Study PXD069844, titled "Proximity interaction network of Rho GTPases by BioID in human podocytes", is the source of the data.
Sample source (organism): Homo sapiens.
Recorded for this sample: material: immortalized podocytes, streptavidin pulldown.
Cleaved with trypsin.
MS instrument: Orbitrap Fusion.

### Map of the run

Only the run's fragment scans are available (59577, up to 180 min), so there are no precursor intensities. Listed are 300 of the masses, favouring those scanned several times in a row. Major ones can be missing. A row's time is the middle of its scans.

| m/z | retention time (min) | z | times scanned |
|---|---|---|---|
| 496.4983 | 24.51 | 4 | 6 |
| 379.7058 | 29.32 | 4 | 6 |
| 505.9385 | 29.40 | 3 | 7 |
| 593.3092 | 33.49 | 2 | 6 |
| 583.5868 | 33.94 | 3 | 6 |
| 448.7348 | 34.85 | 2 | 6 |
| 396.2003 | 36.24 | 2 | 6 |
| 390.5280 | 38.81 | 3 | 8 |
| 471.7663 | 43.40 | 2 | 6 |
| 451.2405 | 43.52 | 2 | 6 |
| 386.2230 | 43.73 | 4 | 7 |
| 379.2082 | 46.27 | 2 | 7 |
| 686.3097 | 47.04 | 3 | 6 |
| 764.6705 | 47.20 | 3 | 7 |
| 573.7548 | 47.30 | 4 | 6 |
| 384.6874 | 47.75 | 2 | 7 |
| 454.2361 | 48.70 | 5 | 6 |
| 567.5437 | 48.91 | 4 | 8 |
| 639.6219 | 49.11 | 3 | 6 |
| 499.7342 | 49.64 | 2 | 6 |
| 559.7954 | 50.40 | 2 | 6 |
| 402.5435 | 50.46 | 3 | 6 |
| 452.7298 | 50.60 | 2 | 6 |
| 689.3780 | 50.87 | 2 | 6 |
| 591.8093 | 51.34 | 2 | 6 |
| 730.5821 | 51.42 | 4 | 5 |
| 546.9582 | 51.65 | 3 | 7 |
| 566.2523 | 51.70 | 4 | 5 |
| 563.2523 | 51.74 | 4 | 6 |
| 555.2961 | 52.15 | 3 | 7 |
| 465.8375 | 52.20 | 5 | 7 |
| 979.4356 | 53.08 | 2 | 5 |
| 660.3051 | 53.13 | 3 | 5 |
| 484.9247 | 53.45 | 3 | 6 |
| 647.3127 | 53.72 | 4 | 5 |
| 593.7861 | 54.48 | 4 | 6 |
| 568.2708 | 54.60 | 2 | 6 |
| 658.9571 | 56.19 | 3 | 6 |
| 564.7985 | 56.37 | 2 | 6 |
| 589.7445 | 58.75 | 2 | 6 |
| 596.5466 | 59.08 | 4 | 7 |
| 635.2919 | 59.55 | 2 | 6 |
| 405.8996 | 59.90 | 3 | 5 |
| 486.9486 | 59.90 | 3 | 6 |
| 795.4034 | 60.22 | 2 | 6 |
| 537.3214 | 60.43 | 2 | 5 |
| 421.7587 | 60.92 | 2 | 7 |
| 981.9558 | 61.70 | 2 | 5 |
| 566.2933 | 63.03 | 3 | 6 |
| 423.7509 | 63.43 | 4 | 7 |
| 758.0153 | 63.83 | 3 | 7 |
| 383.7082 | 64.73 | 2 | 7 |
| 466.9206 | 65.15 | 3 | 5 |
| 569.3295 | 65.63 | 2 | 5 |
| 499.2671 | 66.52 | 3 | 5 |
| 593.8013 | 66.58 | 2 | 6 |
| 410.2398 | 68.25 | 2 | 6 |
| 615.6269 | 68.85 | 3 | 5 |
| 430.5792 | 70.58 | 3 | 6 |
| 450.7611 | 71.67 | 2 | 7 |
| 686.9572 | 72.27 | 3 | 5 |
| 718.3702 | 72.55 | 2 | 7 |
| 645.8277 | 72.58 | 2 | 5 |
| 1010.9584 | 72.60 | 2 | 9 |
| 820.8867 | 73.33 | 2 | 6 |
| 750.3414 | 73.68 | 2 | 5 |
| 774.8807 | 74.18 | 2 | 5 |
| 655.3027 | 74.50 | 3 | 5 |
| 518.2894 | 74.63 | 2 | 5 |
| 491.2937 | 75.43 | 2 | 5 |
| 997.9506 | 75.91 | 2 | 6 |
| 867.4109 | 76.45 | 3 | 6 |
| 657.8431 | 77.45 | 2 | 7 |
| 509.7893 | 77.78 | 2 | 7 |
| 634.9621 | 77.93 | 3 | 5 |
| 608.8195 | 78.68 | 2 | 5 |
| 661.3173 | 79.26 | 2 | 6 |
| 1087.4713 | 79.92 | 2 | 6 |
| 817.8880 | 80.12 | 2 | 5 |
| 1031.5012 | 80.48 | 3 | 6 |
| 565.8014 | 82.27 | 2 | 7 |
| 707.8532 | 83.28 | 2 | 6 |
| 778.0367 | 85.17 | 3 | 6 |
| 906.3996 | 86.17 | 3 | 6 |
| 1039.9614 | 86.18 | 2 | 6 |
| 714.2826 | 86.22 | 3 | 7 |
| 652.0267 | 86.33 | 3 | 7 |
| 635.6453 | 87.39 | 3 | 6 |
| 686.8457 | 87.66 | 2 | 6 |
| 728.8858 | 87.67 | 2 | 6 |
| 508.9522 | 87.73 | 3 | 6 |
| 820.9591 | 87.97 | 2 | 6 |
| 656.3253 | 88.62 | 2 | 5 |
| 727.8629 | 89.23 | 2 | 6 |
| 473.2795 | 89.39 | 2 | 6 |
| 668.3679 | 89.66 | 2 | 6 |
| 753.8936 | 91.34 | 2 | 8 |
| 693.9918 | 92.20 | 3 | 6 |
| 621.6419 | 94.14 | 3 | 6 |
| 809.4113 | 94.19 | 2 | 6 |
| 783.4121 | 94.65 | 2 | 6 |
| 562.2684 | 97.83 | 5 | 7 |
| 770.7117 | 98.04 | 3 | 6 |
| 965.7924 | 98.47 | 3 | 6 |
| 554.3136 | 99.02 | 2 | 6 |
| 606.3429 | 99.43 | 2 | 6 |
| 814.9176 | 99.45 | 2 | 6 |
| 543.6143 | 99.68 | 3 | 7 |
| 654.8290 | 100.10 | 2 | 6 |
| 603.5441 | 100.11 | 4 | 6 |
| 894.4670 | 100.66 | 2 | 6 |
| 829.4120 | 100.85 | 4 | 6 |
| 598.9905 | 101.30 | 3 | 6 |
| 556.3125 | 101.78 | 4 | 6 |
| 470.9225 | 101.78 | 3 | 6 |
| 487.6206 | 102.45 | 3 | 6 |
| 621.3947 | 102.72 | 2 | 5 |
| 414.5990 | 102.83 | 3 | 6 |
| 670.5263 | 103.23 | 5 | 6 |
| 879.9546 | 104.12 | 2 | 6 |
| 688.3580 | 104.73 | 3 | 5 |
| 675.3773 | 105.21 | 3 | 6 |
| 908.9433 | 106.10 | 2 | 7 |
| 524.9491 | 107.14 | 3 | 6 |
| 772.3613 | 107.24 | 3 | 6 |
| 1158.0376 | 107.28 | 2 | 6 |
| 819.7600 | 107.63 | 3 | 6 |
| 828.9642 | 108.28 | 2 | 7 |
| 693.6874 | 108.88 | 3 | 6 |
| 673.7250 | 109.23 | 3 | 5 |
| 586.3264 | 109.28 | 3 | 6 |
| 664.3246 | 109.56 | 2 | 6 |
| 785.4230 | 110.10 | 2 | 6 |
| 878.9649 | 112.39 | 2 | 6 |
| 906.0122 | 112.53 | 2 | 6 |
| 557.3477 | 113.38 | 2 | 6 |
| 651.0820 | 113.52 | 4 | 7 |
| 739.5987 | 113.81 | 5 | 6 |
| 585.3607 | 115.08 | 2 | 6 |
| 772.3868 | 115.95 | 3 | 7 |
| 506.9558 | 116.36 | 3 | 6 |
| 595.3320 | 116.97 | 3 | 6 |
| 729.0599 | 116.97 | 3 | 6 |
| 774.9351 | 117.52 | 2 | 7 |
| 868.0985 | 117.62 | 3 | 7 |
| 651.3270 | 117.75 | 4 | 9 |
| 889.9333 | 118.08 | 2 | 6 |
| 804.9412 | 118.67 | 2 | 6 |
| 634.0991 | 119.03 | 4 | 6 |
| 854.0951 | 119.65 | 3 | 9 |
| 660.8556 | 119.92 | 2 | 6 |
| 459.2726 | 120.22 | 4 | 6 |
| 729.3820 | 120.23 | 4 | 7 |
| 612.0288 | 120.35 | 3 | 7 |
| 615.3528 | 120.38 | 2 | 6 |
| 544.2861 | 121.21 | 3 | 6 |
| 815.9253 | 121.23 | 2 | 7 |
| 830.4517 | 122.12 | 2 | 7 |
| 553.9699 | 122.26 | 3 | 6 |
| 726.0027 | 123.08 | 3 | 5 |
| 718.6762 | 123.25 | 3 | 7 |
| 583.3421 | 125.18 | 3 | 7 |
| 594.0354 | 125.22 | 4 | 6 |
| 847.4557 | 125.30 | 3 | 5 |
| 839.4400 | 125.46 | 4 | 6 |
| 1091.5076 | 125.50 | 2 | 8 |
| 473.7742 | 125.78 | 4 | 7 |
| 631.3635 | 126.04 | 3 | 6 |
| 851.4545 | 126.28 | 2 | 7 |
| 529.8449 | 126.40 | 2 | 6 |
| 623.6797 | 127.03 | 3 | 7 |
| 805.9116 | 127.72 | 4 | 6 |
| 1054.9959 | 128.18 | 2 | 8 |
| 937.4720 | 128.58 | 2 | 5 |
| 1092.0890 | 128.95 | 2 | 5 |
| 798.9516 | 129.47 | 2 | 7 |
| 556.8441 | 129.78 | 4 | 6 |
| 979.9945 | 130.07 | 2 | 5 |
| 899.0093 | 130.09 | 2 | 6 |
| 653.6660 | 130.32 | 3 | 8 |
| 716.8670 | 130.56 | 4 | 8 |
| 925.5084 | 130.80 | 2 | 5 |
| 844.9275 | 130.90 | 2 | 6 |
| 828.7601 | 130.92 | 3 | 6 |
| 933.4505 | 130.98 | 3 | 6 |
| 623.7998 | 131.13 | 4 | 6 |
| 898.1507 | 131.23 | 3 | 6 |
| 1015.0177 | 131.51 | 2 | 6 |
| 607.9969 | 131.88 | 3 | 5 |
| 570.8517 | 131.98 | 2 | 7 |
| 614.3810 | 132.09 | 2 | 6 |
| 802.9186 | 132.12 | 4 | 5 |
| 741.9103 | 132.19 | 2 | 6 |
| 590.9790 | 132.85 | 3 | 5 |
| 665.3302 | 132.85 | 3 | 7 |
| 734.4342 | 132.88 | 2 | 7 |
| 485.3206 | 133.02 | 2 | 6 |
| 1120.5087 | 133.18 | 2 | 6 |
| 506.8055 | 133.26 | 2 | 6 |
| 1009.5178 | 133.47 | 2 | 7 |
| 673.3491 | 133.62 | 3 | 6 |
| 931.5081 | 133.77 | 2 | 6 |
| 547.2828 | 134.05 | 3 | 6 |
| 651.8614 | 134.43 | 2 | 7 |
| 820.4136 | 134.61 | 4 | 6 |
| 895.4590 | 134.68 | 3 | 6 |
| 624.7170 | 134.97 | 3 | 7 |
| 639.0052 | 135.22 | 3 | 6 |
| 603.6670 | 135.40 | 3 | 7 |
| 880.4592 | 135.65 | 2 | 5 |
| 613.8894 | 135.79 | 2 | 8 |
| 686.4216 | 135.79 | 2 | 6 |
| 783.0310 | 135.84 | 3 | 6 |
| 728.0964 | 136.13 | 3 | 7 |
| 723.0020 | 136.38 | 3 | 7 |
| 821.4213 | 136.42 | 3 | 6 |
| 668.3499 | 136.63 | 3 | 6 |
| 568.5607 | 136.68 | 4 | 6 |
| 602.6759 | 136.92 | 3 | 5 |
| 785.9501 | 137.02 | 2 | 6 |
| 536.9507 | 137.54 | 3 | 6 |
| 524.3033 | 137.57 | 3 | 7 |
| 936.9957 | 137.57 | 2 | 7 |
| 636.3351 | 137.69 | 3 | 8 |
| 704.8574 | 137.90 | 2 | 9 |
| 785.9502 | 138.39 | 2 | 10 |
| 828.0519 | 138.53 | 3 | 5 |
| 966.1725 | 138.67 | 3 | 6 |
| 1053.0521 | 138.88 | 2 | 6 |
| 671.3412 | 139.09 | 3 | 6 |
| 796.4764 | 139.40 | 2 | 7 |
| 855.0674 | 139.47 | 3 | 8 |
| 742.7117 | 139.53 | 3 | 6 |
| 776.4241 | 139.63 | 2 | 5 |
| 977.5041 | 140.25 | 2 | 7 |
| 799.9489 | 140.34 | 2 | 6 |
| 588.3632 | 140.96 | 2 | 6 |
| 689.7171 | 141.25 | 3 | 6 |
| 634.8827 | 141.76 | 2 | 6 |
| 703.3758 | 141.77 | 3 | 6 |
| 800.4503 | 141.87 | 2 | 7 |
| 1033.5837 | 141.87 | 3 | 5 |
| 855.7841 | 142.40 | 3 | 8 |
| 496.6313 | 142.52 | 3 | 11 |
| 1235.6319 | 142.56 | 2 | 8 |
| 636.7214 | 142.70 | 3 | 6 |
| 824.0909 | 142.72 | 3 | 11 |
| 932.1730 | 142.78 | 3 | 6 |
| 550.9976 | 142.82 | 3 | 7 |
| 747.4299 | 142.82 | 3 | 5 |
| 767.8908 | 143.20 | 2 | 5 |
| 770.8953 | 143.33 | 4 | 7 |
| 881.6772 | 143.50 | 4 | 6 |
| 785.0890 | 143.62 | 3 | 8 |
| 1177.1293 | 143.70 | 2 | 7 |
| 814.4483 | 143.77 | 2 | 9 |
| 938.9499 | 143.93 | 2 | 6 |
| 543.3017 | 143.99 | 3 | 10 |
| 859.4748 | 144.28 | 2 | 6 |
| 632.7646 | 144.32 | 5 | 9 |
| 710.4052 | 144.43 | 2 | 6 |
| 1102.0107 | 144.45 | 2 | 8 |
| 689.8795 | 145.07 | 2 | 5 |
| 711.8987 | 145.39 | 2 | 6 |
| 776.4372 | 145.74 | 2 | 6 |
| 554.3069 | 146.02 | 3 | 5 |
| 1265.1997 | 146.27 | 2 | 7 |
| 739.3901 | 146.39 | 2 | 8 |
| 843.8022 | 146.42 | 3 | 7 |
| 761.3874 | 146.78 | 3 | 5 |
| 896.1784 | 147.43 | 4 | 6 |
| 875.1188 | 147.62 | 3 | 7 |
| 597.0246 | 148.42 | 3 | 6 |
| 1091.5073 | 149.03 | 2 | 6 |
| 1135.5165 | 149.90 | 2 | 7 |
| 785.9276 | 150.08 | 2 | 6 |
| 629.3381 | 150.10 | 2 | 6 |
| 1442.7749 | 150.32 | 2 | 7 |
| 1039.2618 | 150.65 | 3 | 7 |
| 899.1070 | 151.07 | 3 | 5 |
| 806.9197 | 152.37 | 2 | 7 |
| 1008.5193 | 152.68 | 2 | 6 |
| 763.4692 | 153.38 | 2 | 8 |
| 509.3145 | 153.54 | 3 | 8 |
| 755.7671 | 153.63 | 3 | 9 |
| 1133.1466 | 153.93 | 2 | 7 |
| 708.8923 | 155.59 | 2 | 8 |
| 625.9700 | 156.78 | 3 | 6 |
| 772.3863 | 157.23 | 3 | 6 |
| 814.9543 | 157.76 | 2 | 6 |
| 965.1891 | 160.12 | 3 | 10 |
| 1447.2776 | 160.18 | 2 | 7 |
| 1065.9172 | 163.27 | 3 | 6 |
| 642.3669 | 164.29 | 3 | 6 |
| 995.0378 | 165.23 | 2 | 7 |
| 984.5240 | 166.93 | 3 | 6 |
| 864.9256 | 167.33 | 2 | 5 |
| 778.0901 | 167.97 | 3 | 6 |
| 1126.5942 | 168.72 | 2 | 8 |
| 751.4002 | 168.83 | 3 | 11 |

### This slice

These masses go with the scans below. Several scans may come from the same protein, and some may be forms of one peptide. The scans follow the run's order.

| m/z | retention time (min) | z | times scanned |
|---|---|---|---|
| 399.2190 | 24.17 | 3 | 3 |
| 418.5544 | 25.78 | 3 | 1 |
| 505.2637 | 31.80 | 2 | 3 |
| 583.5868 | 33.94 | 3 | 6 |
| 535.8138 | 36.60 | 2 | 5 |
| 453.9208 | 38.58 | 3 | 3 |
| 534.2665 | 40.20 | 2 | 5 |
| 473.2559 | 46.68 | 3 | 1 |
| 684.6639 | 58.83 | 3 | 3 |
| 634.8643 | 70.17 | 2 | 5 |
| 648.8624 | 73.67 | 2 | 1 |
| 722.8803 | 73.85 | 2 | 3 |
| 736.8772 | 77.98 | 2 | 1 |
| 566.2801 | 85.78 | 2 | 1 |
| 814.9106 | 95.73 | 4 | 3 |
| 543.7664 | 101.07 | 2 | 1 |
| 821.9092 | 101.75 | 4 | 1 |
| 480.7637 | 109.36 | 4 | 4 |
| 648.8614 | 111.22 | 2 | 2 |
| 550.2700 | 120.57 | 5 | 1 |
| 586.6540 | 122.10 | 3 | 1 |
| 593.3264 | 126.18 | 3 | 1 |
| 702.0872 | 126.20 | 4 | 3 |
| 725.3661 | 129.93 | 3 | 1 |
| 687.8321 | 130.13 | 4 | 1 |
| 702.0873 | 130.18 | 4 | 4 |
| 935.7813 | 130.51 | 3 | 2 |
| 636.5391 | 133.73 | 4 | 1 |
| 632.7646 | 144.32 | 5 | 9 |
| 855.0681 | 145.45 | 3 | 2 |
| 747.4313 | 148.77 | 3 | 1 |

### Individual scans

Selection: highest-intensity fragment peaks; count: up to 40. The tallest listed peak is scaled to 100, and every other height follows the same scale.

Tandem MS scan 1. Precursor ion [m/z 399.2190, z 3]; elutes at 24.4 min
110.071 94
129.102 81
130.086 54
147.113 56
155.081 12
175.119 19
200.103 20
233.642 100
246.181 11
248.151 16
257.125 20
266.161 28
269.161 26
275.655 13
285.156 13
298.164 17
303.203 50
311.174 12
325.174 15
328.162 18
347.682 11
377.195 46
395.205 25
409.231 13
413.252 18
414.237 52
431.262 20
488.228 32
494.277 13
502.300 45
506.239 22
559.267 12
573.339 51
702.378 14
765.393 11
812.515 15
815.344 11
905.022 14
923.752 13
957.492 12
Candidate sequences: {"HKEVEAAQGVK": 0.99}
Protein: Eukaryotic translation initiation factor 5B (EIF5B, O60841)
Marked peaks:
- 110.071: imm H
- 129.102: y1-H2O+
- 130.086: y1-NH3+
- 147.113: y1+
- 200.103: int(AQ)
- 246.181: y2+
- 248.151: b2-H2O+
- 257.125: int(AQG)
- 266.161: b2+
- 285.156: int(QGV)
- 303.203: y3+
- 328.162: int(AAQG)
- 347.682: b6++
- 377.195: b3-H2O+
- 395.205: b3+
- 413.252: y4-H2O+
- 414.237: y4-NH3+
- 431.262: y4+
- 494.277: b4+
- 502.300: y5+
- 573.339: y6+
- 702.378: y7+
- 765.393: b7+

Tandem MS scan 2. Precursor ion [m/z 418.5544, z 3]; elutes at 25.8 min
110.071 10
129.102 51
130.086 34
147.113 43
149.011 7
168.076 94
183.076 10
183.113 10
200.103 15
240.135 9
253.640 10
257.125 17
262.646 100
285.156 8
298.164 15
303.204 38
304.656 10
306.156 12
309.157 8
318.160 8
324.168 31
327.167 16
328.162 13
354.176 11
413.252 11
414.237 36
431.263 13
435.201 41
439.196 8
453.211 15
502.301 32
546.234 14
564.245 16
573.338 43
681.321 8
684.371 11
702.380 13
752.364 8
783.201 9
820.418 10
Relative to scan 1, the neutral mass is about 58.01 Da heavier. Shared peaks include scan 1's y1+, y3+, y4+, y5+, y6+ and y7+. Shifted by that mass: that scan's b2+ to 324.168, b3+ to 453.211.
Candidate sequences: {"HK(+58.01)EVEAAQGVK": 0.75}
Protein: Eukaryotic translation initiation factor 5B (EIF5B, O60841), if the peptide is right
Marked peaks:
- 110.071: imm H
- 129.102: y1-H2O+
- 130.086: y1-NH3+
- 147.113: y1+
- 200.103: int(AQ)
- 257.125: int(AQG)
- 285.156: int(QGV)
- 303.204: y3+
- 306.156: b2-H2O+
- 324.168: b2+
- 328.162: int(AAQG)
- 413.252: y4-H2O+
- 414.237: y4-NH3+
- 431.263: y4+
- 435.201: b3-H2O+
- 453.211: b3+
- 502.301: y5+
- 573.338: y6+
- 681.321: b5+
- 684.371: y7-H2O+
- 702.380: y7+
- 752.364: b6+

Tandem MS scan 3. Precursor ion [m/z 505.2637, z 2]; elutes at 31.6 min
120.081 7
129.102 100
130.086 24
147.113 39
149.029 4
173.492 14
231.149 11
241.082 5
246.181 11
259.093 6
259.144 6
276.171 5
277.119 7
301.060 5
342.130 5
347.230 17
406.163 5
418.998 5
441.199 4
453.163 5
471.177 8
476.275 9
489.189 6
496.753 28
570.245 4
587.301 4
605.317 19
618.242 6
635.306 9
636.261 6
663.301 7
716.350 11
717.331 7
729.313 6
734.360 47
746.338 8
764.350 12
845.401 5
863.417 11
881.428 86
Candidate sequences: {"KFEEETVK": 0.99}
Protein: Eukaryotic translation initiation factor 5B (EIF5B, O60841)
Marked peaks:
- 120.081: imm F
- 129.102: y1-H2O+
- 130.086: y1-NH3+
- 147.113: y1+
- 241.082: int(EE-H2O)
- 246.181: y2+
- 259.093: int(EE)
- 259.144: b2-NH3+
- 276.171: b2+
- 277.119: int(FE)
- 347.230: y3+
- 406.163: int(FEE)
- 476.275: y4+
- 496.753: prec-NH3++
- 587.301: y5-H2O+
- 605.317: y5+
- 635.306: a5+
- 663.301: b5+
- 716.350: y6-H2O+
- 717.331: y6-NH3+
- 734.360: y6+
- 746.338: b6-H2O+
- 764.350: b6+
- 845.401: b7-H2O+
- 863.417: b7+
- 881.428: y7+

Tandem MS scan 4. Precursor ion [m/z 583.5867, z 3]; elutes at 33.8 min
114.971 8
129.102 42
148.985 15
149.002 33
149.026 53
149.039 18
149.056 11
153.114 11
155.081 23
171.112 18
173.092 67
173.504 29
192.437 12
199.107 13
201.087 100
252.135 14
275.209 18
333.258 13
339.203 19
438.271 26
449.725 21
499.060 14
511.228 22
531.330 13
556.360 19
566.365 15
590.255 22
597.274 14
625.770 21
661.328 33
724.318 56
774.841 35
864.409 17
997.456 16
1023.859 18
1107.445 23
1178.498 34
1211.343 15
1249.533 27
Candidate sequences: unidentified

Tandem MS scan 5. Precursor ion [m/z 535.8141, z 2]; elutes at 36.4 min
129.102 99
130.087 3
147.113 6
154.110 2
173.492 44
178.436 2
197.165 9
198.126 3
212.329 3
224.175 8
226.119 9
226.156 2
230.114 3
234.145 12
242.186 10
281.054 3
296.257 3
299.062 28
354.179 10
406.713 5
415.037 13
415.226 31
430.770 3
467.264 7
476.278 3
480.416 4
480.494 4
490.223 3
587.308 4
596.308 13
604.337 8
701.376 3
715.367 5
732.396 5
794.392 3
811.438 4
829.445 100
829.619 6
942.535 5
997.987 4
Candidate sequences: {"KIPQQLESK": 0.99}
Protein: Eukaryotic translation initiation factor 5B (EIF5B, O60841)
Marked peaks:
- 129.102: y1-H2O+
- 130.087: y1-NH3+
- 147.113: y1+
- 198.126: int(PQ-CO)
- 224.175: b2-H2O+
- 226.119: int(PQ)
- 234.145: y2+
- 242.186: b2+
- 354.179: int(PQQ)
- 406.713: y7-NH3++
- 415.226: y7++
- 467.264: int(IPQQ)
- 476.278: y4+
- 587.308: y5-NH3+
- 596.308: int(PQQLE)
- 604.337: y5+
- 715.367: y6-NH3+
- 732.396: y6+
- 811.438: y7-H2O+
- 829.445: y7+
- 942.535: y8+

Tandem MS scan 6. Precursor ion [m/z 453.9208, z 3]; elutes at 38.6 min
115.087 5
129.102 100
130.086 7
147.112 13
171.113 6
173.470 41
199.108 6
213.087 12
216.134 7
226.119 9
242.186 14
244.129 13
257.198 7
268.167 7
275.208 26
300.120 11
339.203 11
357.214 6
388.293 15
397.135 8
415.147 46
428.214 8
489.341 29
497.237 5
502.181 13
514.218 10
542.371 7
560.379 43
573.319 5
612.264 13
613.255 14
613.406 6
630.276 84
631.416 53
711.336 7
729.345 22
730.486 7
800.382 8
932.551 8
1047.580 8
Candidate sequences: {"KSPDSDVAATLKK": 0.99}
Protein: Eukaryotic translation initiation factor 5B (EIF5B, O60841)
Marked peaks:
- 129.102: y1-H2O+
- 130.086: y1-NH3+
- 147.112: y1+
- 171.113: int(VA)
- 199.108: b2-NH3+
- 213.087: int(PD)
- 216.134: b2+
- 226.119: int(AAT-H2O)
- 242.186: int(LK)
- 244.129: int(AAT)
- 257.198: y2-H2O+
- 275.208: y2+
- 300.120: int(SPD)
- 357.214: int(AATL)
- 388.293: y3+
- 415.147: int(PDSD)
- 428.214: b4+
- 489.341: y4+
- 497.237: b5-H2O+
- 514.218: int(PDSDV)
- 542.371: y5-H2O+
- 560.379: y5+
- 612.264: b6-H2O+
- 613.255: b6-NH3+
- 613.406: y6-H2O+
- 630.276: b6+
- 631.416: y6+
- 711.336: b7-H2O+
- 729.345: b7+
- 730.486: y7+
- 800.382: b8+
- 932.551: y9+
- 1047.580: y10+

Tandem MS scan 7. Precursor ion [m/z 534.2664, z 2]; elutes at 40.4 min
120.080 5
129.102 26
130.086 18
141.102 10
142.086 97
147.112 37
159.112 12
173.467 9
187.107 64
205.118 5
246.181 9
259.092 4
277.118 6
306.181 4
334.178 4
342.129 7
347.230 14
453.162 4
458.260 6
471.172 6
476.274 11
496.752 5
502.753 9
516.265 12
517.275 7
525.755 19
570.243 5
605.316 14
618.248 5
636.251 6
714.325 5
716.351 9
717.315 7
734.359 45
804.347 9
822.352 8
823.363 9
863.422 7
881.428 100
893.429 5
Relative to scan 3, the neutral mass is about 58.01 Da heavier. Shared peaks include that scan's y1+, y2+, y3+, y4+, y5+, y6+ and y7+. Moved by the same mass: that scan's b2+ to 334.178, b6+ to 822.352.
Candidate sequences: {"K(+58.01)FEEETVK": 0.75}
Protein: Eukaryotic translation initiation factor 5B (EIF5B, O60841), if the peptide is right
Marked peaks:
- 120.080: imm F
- 129.102: y1-H2O+
- 130.086: y1-NH3+
- 147.112: y1+
- 159.112: a1+
- 246.181: y2+
- 259.092: int(EE)
- 277.118: int(FE)
- 306.181: a2+
- 334.178: b2+
- 347.230: y3+
- 458.260: y4-H2O+
- 476.274: y4+
- 525.755: prec-NH3++
- 605.316: y5+
- 716.351: y6-H2O+
- 734.359: y6+
- 804.347: b6-H2O+
- 822.352: b6+
- 863.422: y7-H2O+
- 881.428: y7+

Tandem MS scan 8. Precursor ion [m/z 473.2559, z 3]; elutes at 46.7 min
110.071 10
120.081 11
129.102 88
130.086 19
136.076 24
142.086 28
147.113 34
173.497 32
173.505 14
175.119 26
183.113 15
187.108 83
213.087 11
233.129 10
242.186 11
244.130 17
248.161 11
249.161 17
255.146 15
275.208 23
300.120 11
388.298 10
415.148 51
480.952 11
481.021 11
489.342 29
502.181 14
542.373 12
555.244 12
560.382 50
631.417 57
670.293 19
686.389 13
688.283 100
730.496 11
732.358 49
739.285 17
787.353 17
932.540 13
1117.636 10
Relative to scan 6, the neutral mass is about 58.01 Da heavier. Shared peaks include that scan's y1+, y2+, y3+, y4+, y5+, y6+, y7+ and y9+. Shifted by that mass: that scan's b6+ to 688.283, b7+ to 787.353.
Candidate sequences: {"K(+58.01)SPDSDVAATLKK": 0.75}
Protein: Eukaryotic translation initiation factor 5B (EIF5B, O60841), if the peptide is right
Marked peaks:
- 129.102: y1-H2O+
- 130.086: y1-NH3+
- 147.113: y1+
- 244.130: int(AAT)
- 275.208: y2+
- 300.120: int(SPD)
- 388.298: y3+
- 415.148: int(PDSD)
- 489.342: y4+
- 542.373: y5-H2O+
- 555.244: b5-H2O+
- 560.382: y5+
- 631.417: y6+
- 688.283: b6+
- 730.496: y7+
- 787.353: b7+
- 932.540: y9+

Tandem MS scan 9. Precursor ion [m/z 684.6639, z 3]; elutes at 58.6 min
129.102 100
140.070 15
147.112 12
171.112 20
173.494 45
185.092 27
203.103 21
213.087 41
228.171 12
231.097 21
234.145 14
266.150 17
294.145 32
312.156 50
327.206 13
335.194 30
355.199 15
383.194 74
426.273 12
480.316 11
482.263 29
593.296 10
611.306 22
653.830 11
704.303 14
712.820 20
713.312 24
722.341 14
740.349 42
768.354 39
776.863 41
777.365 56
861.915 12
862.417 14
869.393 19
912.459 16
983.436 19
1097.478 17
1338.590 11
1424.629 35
Candidate sequences: {"ETVAVKPTENNEEEFTSK": 0.99}
Protein: Eukaryotic translation initiation factor 5B (EIF5B, O60841)
Marked peaks:
- 129.102: y1-H2O+
- 147.112: y1+
- 171.112: int(VA)
- 203.103: a2+
- 213.087: b2-H2O+
- 228.171: int(VK)
- 231.097: b2+
- 234.145: y2+
- 312.156: b3-H2O+
- 327.206: int(KPT)
- 335.194: y3+
- 383.194: b4-H2O+
- 426.273: int(VKPT)
- 482.263: y4+
- 593.296: y5-H2O+
- 611.306: y5+
- 704.303: y12-NH3++
- 712.820: y12++
- 722.341: y6-H2O+
- 740.349: y6+
- 768.354: y13-NH3++
- 776.863: y13++
- 777.365: y13++ 13C
- 861.915: y15++
- 862.417: y15++ 13C
- 869.393: y7+
- 983.436: y8+
- 1097.478: y9+
- 1424.629: y12+

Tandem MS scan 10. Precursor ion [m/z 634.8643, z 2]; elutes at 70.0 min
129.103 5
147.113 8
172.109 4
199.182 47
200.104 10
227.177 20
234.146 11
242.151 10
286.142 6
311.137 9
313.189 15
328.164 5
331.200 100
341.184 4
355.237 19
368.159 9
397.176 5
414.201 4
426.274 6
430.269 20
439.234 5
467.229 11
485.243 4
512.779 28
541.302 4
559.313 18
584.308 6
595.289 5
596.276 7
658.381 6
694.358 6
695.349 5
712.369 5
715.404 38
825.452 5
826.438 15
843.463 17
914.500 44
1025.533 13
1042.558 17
Candidate sequences: {"LLQAQGVEVPSK": 0.99}
Protein: Eukaryotic translation initiation factor 5B (EIF5B, O60841)
Marked peaks:
- 129.103: y1-H2O+
- 147.113: y1+
- 172.109: int(QA-CO)
- 199.182: a2+
- 200.104: int(QA)
- 227.177: b2+
- 234.146: y2+
- 242.151: int(LQ)
- 286.142: int(GVE)
- 313.189: y3-H2O+
- 328.164: int(QAQ)
- 331.200: y3+
- 355.237: b3+
- 414.201: int(QGVE)
- 426.274: b4+
- 430.269: y4+
- 512.779: y10-H2O++
- 541.302: y5-H2O+
- 559.313: y5+
- 658.381: y6+
- 715.404: y7+
- 825.452: y8-H2O+
- 826.438: y8-NH3+
- 843.463: y8+
- 914.500: y9+
- 1025.533: y10-NH3+
- 1042.558: y10+

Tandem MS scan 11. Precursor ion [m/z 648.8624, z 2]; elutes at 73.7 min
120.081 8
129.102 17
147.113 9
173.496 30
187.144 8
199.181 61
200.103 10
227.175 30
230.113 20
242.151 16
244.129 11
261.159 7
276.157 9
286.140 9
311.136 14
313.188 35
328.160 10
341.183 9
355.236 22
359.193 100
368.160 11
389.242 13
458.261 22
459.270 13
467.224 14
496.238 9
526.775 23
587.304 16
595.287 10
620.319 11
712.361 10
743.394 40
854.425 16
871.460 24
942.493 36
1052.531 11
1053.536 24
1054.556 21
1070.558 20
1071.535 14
Compared with scan 10, this peptide measures about 28.00 Da heavier. The peaks in common include scan 10's b2+, b3+ and y1+. Shifted by that mass: that scan's y3+ to 359.193, y4+ to 458.261, y5+ to 587.304, y7+ to 743.394, y8+ to 871.460.
Candidate sequences: {"LLQAQGVEVPS(+27.99)K": 0.90}
Protein: Eukaryotic translation initiation factor 5B (EIF5B, O60841)
Marked peaks:
- 129.102: y1-H2O+
- 147.113: y1+
- 199.181: a2+
- 200.103: int(QA)
- 227.175: b2+
- 242.151: int(LQ)
- 244.129: y2-H2O+
- 286.140: int(GVE)
- 313.188: int(LQA)
- 328.160: int(QAQ)
- 341.183: y3-H2O+
- 355.236: b3+
- 359.193: y3+
- 458.261: y4+
- 526.775: y10-H2O++
- 587.304: y5+
- 743.394: y7+
- 854.425: y8-NH3+
- 871.460: y8+
- 942.493: y9+
- 1052.531: y10-H2O+
- 1053.536: y10-NH3+
- 1070.558: y10+

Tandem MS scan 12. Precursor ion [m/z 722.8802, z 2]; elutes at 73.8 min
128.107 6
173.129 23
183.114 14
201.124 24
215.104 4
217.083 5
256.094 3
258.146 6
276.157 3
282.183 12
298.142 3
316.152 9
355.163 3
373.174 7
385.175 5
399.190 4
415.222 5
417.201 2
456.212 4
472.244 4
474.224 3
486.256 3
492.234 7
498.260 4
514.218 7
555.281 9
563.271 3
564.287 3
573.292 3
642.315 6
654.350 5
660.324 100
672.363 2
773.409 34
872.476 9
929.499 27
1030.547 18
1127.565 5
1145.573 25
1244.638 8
Candidate sequences: {"VTVDTGVIPASEEK": 0.99}
Protein: Eukaryotic translation initiation factor 5B (EIF5B, O60841)
Marked peaks:
- 173.129: a2+
- 183.114: b2-H2O+
- 201.124: b2+
- 215.104: int(VD)
- 217.083: int(DT)
- 258.146: y2-H2O+
- 276.157: y2+
- 282.183: b3-H2O+
- 298.142: int(TVD-H2O)
- 316.152: int(TVD)
- 373.174: int(VDTG)
- 385.175: int(PASE)
- 415.222: b4+
- 417.201: int(TVDT)
- 474.224: y4-H2O+
- 492.234: y4+
- 498.260: b5-H2O+
- 514.218: int(PASEE)
- 555.281: b6-H2O+
- 563.271: y5+
- 564.287: y11-H2O++
- 573.292: b6+
- 642.315: y6-H2O+
- 654.350: b7-H2O+
- 660.324: y6+
- 672.363: b7+
- 773.409: y7+
- 872.476: y8+
- 929.499: y9+
- 1030.547: y10+
- 1127.565: y11-H2O+
- 1145.573: y11+
- 1244.638: y12+

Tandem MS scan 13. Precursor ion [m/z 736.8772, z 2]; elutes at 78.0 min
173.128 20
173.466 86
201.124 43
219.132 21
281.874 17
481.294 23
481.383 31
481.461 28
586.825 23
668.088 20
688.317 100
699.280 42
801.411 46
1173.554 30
Candidate sequences: {"VTVDTGVIPAS(+27.99)EEK": 0.35}
Protein: Eukaryotic translation initiation factor 5B (EIF5B, O60841), if the peptide is right
Marked peaks:
- 173.128: a2+
- 201.124: b2+
- 688.317: y6+
- 801.411: y7+
- 1173.554: y11+

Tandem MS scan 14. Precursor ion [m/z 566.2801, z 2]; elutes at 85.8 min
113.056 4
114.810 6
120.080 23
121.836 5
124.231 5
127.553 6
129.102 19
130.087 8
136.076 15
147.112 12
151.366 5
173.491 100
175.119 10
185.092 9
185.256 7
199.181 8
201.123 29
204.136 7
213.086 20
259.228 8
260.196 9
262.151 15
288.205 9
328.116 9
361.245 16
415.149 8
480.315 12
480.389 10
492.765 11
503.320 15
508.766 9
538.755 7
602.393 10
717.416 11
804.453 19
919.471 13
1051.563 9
Candidate sequences: {"(+27.99)-SPDSDVAATLK": 0.60, "S(+27.99)PDSDVAATLK": 0.30}
The site of the modification is ambiguous.
Protein: Eukaryotic translation initiation factor 5B (EIF5B, O60841)
Marked peaks (first sequence):
- 129.102: y1-H2O+
- 130.087: y1-NH3+
- 147.112: y1+
- 185.092: a2+
- 213.086: b2+
- 260.196: y2+
- 328.116: b3+
- 361.245: y3+
- 415.149: b4+
- 503.320: y5+
- 508.766: y10++
- 602.393: y6+
- 717.416: y7+
- 804.453: y8+
- 919.471: y9+

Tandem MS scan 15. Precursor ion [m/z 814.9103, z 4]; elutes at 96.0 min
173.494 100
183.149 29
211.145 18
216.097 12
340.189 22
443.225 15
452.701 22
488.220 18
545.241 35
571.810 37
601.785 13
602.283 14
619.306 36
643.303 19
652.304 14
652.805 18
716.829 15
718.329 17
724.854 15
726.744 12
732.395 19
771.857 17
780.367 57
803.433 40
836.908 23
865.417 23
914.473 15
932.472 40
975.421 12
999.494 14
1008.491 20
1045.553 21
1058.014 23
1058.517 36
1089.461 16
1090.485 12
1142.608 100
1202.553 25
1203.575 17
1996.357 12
Candidate sequences: {"HTHVQDGEAGGITQQIGATNVPLEAINEQTK": 0.99}
Protein: Eukaryotic translation initiation factor 5B (EIF5B, O60841)
Marked peaks:
- 183.149: int(PL-CO)
- 211.145: int(PL)
- 216.097: int(TN)
- 340.189: int(PLE)
- 452.701: b8++
- 488.220: b9++
- 545.241: b11++
- 571.810: y10++
- 601.785: b12++
- 602.283: y5-NH3+
- 619.306: y5+
- 643.303: b13-H2O++
- 652.304: b13++
- 652.805: b13++ 13C
- 718.329: b6+
- 732.395: y6+
- 771.857: b15-NH3++
- 780.367: b15++
- 803.433: y7+
- 836.908: b16++
- 865.417: b17++
- 914.473: y8-H2O+
- 932.472: y8+
- 975.421: b9+
- 1008.491: b20++
- 1045.553: y9+
- 1058.014: b21++
- 1058.517: b21++ 13C
- 1089.461: b11+
- 1142.608: y10+
- 1202.553: b12+

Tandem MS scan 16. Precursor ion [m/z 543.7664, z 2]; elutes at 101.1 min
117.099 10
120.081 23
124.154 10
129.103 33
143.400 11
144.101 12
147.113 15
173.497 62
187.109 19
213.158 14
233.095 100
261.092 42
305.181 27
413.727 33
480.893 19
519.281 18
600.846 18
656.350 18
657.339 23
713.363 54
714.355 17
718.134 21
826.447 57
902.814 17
Candidate sequences: {"C(+58.01)VLGHVDTGK": 0.99}
Protein: Eukaryotic translation initiation factor 5B (EIF5B, O60841)
Marked peaks:
- 129.103: y1-H2O+
- 147.113: y1+
- 187.109: y2-NH3+
- 233.095: a2+
- 261.092: b2+
- 305.181: y3+
- 413.727: y8++
- 519.281: y5+
- 713.363: y7+
- 826.447: y8+

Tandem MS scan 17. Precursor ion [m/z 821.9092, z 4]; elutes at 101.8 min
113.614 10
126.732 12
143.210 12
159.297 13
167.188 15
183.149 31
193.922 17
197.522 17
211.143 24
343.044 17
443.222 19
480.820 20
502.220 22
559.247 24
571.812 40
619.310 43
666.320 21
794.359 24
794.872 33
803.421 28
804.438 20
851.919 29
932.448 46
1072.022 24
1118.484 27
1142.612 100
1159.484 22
Candidate sequences: no confident match

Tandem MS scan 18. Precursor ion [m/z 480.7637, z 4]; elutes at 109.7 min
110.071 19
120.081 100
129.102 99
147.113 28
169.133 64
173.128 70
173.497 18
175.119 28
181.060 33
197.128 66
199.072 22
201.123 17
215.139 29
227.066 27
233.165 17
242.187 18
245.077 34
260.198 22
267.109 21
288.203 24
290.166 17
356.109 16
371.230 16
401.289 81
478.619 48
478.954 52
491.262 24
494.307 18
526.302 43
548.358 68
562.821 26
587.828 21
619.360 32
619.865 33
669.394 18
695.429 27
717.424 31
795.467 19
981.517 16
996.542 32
Candidate sequences: {"EDEIPVLKDELIHELK": 0.99}
Protein: Eukaryotic translation initiation factor 5B (EIF5B, O60841)
Marked peaks:
- 110.071: imm H
- 129.102: y1-H2O+
- 147.113: y1+
- 227.066: b2-H2O+
- 242.187: y2-H2O+
- 245.077: b2+
- 260.198: y2+
- 356.109: b3-H2O+
- 371.230: y3-H2O+
- 478.619: y12+++
- 478.954: y12+++ 13C
- 526.302: y4+
- 562.821: y9++
- 619.360: y10++
- 619.865: y10++ 13C
- 717.424: y12++
- 996.542: y8+

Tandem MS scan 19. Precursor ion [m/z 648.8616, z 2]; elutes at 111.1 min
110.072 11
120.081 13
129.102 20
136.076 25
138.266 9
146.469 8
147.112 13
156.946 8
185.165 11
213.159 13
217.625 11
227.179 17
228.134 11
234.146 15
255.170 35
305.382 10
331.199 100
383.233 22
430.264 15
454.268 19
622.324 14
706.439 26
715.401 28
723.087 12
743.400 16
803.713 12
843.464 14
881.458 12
Against scan 10, this peptide measures about 27.99 Da heavier. Recurring here: that scan's y1+, y2+, y3+, y4+, y7+ and y8+. Shifted by that mass: scan 10's b2+ to 255.170, b3+ to 383.233, b4+ to 454.268.
Candidate sequences: {"(+27.99)-LLQAQGVEVPSK": 0.85}
Protein: Eukaryotic translation initiation factor 5B (EIF5B, O60841)
Marked peaks:
- 129.102: y1-H2O+
- 147.112: y1+
- 227.179: a2+
- 234.146: y2+
- 255.170: b2+
- 331.199: y3+
- 383.233: b3+
- 430.264: y4+
- 454.268: b4+
- 622.324: b6-NH3+
- 715.401: y7+
- 843.464: y8+

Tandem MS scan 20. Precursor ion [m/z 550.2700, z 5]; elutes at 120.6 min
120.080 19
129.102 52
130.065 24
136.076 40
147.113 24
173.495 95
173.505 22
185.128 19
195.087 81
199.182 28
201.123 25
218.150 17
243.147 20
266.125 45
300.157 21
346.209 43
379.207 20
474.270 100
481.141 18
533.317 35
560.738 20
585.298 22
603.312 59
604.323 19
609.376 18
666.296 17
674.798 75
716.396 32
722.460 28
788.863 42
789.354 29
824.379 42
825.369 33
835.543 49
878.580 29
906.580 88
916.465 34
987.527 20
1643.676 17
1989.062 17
Candidate sequences: {"NKSEDSTKDDIDLDALAAEIEGAGAAK": 0.99}
Protein: Eukaryotic translation initiation factor 5B (EIF5B, O60841)
Marked peaks:
- 129.102: y1-H2O+
- 147.113: y1+
- 185.128: int(AL)
- 201.123: y2-NH3+
- 218.150: y2+
- 243.147: b2+
- 300.157: int(LDA)
- 346.209: y4+
- 474.270: y6+
- 560.738: b10++
- 585.298: y7-H2O+
- 603.312: y7+
- 666.296: b12-NH3++
- 674.798: b12++
- 716.396: y8+
- 788.863: b14++
- 824.379: b15++
- 916.465: y10+
- 987.527: y11+

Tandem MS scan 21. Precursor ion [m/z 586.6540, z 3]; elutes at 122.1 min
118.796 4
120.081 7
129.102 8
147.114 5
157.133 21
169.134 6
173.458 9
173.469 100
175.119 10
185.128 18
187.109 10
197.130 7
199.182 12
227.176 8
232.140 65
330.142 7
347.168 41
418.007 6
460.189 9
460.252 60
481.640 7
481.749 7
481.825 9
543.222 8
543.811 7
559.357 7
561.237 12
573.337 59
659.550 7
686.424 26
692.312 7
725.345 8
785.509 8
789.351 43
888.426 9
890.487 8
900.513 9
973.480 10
Candidate sequences: {"ALPGM(+15.99)GTTIDVILIN(+0.98)GR": 0.98}
Protein: Eukaryotic translation initiation factor 5B (EIF5B, O60841)
Marked peaks:
- 157.133: a2+
- 175.119: y1+
- 185.128: b2+
- 199.182: int(IL-CO)
- 227.176: int(IL)
- 232.140: y2+
- 330.142: y3-NH3+
- 347.168: y3+
- 460.189: int(PGM(+15.99)GT)
- 460.252: y4+
- 561.237: int(PGM(+15.99)GTT)
- 573.337: y5+
- 686.424: y6+
- 900.513: y8+
- 973.480: b10+

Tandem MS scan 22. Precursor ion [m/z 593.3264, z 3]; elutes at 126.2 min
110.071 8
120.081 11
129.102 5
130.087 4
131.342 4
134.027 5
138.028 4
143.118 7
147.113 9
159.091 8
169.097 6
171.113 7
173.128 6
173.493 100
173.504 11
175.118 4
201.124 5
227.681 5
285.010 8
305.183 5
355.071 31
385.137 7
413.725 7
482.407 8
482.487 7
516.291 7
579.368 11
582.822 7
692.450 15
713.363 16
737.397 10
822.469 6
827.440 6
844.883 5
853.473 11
Candidate sequences: {"(+27.99)-LRAPIIC(+58.01)VLGHVDTGK": 0.35}
Protein: Eukaryotic translation initiation factor 5B (EIF5B, O60841), if the peptide is right
Marked peaks:
- 110.071: imm H
- 129.102: y1-H2O+
- 130.087: y1-NH3+
- 147.113: y1+
- 305.183: y3+
- 413.725: y8++
- 579.368: b5+
- 692.450: b6+
- 713.363: y7+
- 737.397: b13++
- 853.473: b7+

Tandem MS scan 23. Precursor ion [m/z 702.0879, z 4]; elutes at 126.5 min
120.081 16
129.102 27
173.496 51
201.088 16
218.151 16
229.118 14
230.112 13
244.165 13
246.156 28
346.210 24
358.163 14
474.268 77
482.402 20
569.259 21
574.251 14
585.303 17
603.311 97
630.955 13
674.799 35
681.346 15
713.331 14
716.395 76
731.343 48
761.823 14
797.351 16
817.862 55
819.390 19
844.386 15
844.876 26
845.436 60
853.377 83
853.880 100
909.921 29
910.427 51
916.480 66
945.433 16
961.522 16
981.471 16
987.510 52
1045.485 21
Candidate sequences: not identified

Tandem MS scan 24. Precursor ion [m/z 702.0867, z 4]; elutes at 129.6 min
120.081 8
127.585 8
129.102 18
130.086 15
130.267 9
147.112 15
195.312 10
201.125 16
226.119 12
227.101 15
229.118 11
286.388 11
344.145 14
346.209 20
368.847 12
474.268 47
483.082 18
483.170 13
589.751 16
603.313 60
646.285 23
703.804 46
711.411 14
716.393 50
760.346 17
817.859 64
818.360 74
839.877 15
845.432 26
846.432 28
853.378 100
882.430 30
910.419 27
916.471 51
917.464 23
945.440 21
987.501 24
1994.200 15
Compared with scan 20, the neutral mass is about 58.00 Da heavier. Recurring here: that scan's y1+, y4+, y6+, y7+, y8+ and y10+. Moved by the same mass, divided by the ion's charge: scan 20's b10++ to 589.751, b12++ to 703.804, b14++ to 817.859, b15++ to 853.378.
Candidate sequences: {"NKSEDSTK(+58.01)DDIDLDALAAEIEGAGAAK": 0.50, "NK(+58.01)SEDSTKDDIDLDALAAEIEGAGAAK": 0.15}
The site of the modification is ambiguous.
Protein: Eukaryotic translation initiation factor 5B (EIF5B, O60841), if the peptide is right
Marked peaks (first sequence):
- 129.102: y1-H2O+
- 130.086: y1-NH3+
- 147.112: y1+
- 201.125: y2-NH3+
- 226.119: b2-NH3+
- 229.118: int(DI)
- 344.145: int(DDI)
- 346.209: y4+
- 474.268: y6+
- 589.751: b10++
- 603.313: y7+
- 646.285: b11++
- 703.804: b12++
- 716.393: y8+
- 760.346: b13++
- 817.859: b14++
- 818.360: b14++ 13C
- 845.432: y9+
- 853.378: b15++
- 916.471: y10+
- 945.440: b17++
- 987.501: y11+

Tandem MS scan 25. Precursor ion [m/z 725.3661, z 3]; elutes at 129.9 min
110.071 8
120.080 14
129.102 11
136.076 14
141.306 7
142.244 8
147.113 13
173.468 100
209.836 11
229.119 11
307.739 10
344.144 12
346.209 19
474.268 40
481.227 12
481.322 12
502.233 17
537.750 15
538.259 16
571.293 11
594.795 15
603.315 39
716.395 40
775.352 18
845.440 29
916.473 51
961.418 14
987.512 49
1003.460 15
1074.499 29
Compared with scan 20, the neutral mass is about 573.24 Da lighter. Shared peaks include scan 20's y1+, y4+, y6+, y7+, y8+, y10+ and y11+. Shifted by that mass, divided by the ion's charge: scan 20's b14++ to 502.233 (b9++ here), b15++ to 537.750 (b10++ here).
Candidate sequences: {"STKDDIDLDALAAEIEGAGAAK": 0.99}
Protein: Eukaryotic translation initiation factor 5B (EIF5B, O60841)
Marked peaks:
- 129.102: y1-H2O+
- 147.113: y1+
- 229.119: int(DI)
- 344.144: int(DDI)
- 346.209: y4+
- 474.268: y6+
- 502.233: b9++
- 537.750: b10++
- 603.315: y7+
- 716.395: y8+
- 775.352: b7+
- 845.440: y9+
- 916.473: y10+
- 987.512: y11+
- 1003.460: b9+
- 1074.499: b10+

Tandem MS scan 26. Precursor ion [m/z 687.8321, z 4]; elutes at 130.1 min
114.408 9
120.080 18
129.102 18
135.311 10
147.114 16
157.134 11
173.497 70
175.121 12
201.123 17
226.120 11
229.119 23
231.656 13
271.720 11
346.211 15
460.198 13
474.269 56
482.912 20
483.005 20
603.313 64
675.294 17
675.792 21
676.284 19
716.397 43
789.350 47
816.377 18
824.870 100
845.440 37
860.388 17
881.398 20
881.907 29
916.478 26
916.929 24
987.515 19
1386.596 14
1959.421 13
Against scan 20, this peptide measures about 0.99 Da heavier. Shared peaks include that scan's y1+, y4+, y6+, y7+, y8+, y10+ and y11+. Moved by the same mass, divided by the ion's charge: scan 20's b12++ to 675.294, b14++ to 789.350, b15++ to 824.870.
Candidate sequences: {"N(+0.98)KSEDSTKDDIDLDALAAEIEGAGAAK": 0.60}
Protein: Eukaryotic translation initiation factor 5B (EIF5B, O60841), if the peptide is right
Marked peaks:
- 129.102: y1-H2O+
- 147.114: y1+
- 201.123: y2-NH3+
- 226.120: b2-H2O+
- 229.119: int(DI)
- 346.211: y4+
- 474.269: y6+
- 603.313: y7+
- 675.294: b12++
- 675.792: b12++ 13C
- 716.397: y8+
- 789.350: b14++
- 824.870: b15++
- 845.440: y9+
- 916.478: y10+
- 916.929: b17++
- 987.515: y11+

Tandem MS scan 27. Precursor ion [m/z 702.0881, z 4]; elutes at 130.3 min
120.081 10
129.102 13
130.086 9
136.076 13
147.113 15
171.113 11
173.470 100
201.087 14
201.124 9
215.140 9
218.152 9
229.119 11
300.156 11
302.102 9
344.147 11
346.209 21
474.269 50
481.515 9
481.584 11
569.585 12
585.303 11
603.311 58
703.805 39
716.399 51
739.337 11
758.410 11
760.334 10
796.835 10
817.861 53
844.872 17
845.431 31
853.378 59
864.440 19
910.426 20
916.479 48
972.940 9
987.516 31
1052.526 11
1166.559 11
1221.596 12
Candidate sequences: {"NK(+58.01)SEDSTKDDIDLDALAAEIEGAGAAK": 0.40, "NKSEDSTK(+58.01)DDIDLDALAAEIEGAGAAK": 0.30}
The site of the modification is ambiguous.
Protein: Eukaryotic translation initiation factor 5B (EIF5B, O60841), if the peptide is right
Marked peaks (first sequence):
- 129.102: y1-H2O+
- 130.086: y1-NH3+
- 147.113: y1+
- 201.087: int(AE)
- 201.124: y2-NH3+
- 218.152: y2+
- 229.119: int(DI)
- 300.156: int(LDA)
- 344.147: int(DDI)
- 346.209: y4+
- 474.269: y6+
- 585.303: y7-H2O+
- 603.311: y7+
- 703.805: b12++
- 716.399: y8+
- 760.334: b13++
- 817.861: b14++
- 844.872: b15-NH3++
- 845.431: y9+
- 853.378: b15++
- 916.479: y10+
- 987.516: y11+
- 1166.559: b21++

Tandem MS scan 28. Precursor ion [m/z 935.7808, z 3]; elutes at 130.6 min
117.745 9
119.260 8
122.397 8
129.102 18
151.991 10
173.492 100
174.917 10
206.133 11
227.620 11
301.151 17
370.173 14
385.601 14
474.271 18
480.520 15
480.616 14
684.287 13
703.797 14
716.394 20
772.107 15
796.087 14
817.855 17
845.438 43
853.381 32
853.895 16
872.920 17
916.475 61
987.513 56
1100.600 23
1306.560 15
Candidate sequences: {"NK(+58.01)SEDSTKDDIDLDALAAEIEGAGAAK": 0.35}
Protein: Eukaryotic translation initiation factor 5B (EIF5B, O60841), if the peptide is right
Marked peaks:
- 129.102: y1-H2O+
- 301.151: b2+
- 370.173: b3-H2O+
- 474.271: y6+
- 703.797: b12++
- 716.394: y8+
- 817.855: b14++
- 845.438: y9+
- 853.381: b15++
- 916.475: y10+
- 987.513: y11+
- 1100.600: y12+

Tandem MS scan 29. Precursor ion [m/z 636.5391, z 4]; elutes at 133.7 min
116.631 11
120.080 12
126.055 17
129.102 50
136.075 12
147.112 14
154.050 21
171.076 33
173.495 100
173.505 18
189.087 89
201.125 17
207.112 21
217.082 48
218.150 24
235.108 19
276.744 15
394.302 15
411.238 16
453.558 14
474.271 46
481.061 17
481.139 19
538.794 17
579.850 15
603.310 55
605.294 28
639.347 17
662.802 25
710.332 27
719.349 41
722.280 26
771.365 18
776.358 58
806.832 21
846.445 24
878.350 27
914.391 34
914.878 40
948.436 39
Candidate sequences: {"SEDSTKDDIDLDALAAEIEGAGAAK with a calcium ion in place of two protons (+37.947 Da) (unlocalised)": 0.40}
Protein: Eukaryotic translation initiation factor 5B (EIF5B, O60841), if the peptide is right
Marked peaks:
- 129.102: y1-H2O+
- 147.112: y1+
- 189.087: a2+
- 201.125: y2-NH3+
- 217.082: b2+
- 218.150: y2+
- 474.271: y6+
- 603.310: y7+
- 605.294: y13++
- 662.802: y14++
- 710.332: y15-H2O++
- 719.349: y15++
- 776.358: y23+++
- 878.350: b8+
- 914.391: b17++
- 948.436: y19++

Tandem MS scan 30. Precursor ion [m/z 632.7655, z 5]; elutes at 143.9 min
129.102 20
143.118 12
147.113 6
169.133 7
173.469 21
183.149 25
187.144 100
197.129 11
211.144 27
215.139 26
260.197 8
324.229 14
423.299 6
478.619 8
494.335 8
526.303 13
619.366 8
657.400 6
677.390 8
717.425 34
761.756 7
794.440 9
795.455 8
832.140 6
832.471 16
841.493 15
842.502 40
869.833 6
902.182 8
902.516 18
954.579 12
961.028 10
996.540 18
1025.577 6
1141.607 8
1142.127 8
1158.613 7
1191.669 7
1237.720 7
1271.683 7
Relative to scan 18, the neutral mass is about 1239.77 Da heavier. Shared peaks include scan 18's y1+, y2+, y4+, y8+, y10++, y12++ and y12+++.
Candidate sequences: {"TLAGLPLLVAYKEDEIPVLKDELIHELK": 0.90}
Protein: Eukaryotic translation initiation factor 5B (EIF5B, O60841)
Marked peaks:
- 129.102: y1-H2O+
- 147.113: y1+
- 183.149: int(LP-CO)
- 187.144: a2+
- 197.129: b2-H2O+
- 211.144: int(LP)
- 215.139: b2+
- 260.197: y2+
- 324.229: int(LPL)
- 423.299: int(PLLV)
- 478.619: y12+++
- 494.335: int(PLLVA)
- 526.303: y4+
- 619.366: y10++
- 657.400: int(PLLVAY)
- 717.425: y12++
- 794.440: y20+++
- 832.140: y21+++
- 832.471: y21+++ 13C
- 869.833: y22+++
- 902.182: y23+++
- 902.516: y23+++ 13C
- 996.540: y8+
- 1141.607: y19++
- 1237.720: y10+

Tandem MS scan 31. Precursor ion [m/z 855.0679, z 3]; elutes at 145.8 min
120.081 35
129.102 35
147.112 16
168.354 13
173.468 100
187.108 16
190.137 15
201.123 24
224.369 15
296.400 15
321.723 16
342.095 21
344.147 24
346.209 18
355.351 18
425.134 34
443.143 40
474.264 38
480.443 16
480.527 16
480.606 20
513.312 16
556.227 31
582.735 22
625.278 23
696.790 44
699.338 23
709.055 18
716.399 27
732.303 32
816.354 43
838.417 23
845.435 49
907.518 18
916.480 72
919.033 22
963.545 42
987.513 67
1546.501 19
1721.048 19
Candidate sequences: {"SEDSTK(+58.01)DDIDLDALAAEIEGAGAAK": 0.35}
Protein: Eukaryotic translation initiation factor 5B (EIF5B, O60841), if the peptide is right
Marked peaks:
- 129.102: y1-H2O+
- 147.112: y1+
- 201.123: y2-NH3+
- 344.147: int(DDI)
- 346.209: y4+
- 474.264: y6+
- 582.735: b10++
- 696.790: b12++
- 716.399: y8+
- 732.303: b13++
- 845.435: y9+
- 916.480: y10+
- 987.513: y11+

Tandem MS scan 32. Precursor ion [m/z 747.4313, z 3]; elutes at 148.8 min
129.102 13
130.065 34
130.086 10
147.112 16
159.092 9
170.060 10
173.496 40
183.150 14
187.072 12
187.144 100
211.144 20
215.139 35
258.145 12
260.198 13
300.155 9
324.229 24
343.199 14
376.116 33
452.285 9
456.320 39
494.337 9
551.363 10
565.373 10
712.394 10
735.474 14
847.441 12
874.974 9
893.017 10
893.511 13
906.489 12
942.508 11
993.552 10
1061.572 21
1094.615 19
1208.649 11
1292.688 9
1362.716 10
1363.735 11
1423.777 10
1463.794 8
Candidate sequences: {"TLAGLPLLVAYK(+58.01)EDEIPVLK": 0.40}
Protein: Eukaryotic translation initiation factor 5B (EIF5B, O60841), if the peptide is right
Marked peaks:
- 129.102: y1-H2O+
- 130.086: y1-NH3+
- 147.112: y1+
- 187.144: a2+
- 215.139: b2+
- 260.198: y2+
- 324.229: int(LPL)
- 343.199: b4+
- 456.320: y4+
- 494.337: int(PLLVA)
- 893.017: y15++
- 893.511: y15++ 13C
- 942.508: y8+
- 1362.716: y11+

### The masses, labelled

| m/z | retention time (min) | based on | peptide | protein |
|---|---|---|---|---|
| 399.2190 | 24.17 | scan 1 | HKEVEAAQGVK | EIF5B |
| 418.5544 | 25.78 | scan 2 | HK(+58.01)EVEAAQGVK (uncertain) | EIF5B, if the peptide is right |
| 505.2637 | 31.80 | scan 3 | KFEEETVK | EIF5B |
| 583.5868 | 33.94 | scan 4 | unknown | - |
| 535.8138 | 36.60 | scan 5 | KIPQQLESK | EIF5B |
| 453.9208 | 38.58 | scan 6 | KSPDSDVAATLKK | EIF5B |
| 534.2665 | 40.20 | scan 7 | K(+58.01)FEEETVK (uncertain) | EIF5B, if the peptide is right |
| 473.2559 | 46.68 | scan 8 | K(+58.01)SPDSDVAATLKK (uncertain) | EIF5B, if the peptide is right |
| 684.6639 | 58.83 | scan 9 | ETVAVKPTENNEEEFTSK | EIF5B |
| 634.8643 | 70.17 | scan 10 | LLQAQGVEVPSK | EIF5B |
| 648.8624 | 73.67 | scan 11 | LLQAQGVEVPS(+27.99)K | EIF5B |
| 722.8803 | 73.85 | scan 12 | VTVDTGVIPASEEK | EIF5B |
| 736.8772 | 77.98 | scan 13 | VTVDTGVIPAS(+27.99)EEK (only a guess) | EIF5B, if the peptide is right |
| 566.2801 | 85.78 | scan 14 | (+27.99)-SPDSDVAATLK (site uncertain) | EIF5B |
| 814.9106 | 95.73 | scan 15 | HTHVQDGEAGGITQQIGATNVPLEAINEQTK | EIF5B |
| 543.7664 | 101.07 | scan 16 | C(+58.01)VLGHVDTGK | EIF5B |
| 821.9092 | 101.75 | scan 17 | unknown | - |
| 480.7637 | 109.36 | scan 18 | EDEIPVLKDELIHELK | EIF5B |
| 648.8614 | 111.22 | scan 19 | (+27.99)-LLQAQGVEVPSK | EIF5B |
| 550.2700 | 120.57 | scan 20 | NKSEDSTKDDIDLDALAAEIEGAGAAK | EIF5B |
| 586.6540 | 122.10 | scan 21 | ALPGM(+15.99)GTTIDVILIN(+0.98)GR | EIF5B |
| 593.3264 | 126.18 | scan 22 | (+27.99)-LRAPIIC(+58.01)VLGHVDTGK (only a guess) | EIF5B, if the peptide is right |
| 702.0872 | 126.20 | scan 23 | unknown | - |
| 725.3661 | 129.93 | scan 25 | STKDDIDLDALAAEIEGAGAAK | EIF5B |
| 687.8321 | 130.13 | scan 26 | N(+0.98)KSEDSTKDDIDLDALAAEIEGAGAAK (uncertain) | EIF5B, if the peptide is right |
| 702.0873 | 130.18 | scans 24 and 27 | NKSEDSTK(+58.01)DDIDLDALAAEIEGAGAAK (uncertain) | EIF5B, if the peptide is right |
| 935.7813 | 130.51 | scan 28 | NK(+58.01)SEDSTKDDIDLDALAAEIEGAGAAK (only a guess) | EIF5B, if the peptide is right |
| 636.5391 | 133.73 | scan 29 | SEDSTKDDIDLDALAAEIEGAGAAK + a calcium ion in place of two protons (+37.947 Da) (site open) (only a guess) | EIF5B, if the peptide is right |
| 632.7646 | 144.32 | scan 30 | TLAGLPLLVAYKEDEIPVLKDELIHELK | EIF5B |
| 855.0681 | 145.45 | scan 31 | SEDSTK(+58.01)DDIDLDALAAEIEGAGAAK (only a guess) | EIF5B, if the peptide is right |
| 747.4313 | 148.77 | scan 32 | TLAGLPLLVAYK(+58.01)EDEIPVLK (only a guess) | EIF5B, if the peptide is right |

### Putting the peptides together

- Scans 1, 3, 5, 6, 9, 10, 11, 12, 14, 15, 16, 18, 19, 20, 21, 25 and 30: 15 peptides of Eukaryotic translation initiation factor 5B (EIF5B, O60841). These scans cover residues 7-33, 77-94, 275-282, 285-298, 425-436, 453-461, 635-644, 653-683, 766-778, 865-881, 922-932 and 941-968 of its 1220 residues. Scans 2, 7, 8, 13, 22, 24, 26, 27, 28, 29, 31 and 32 may belong here too.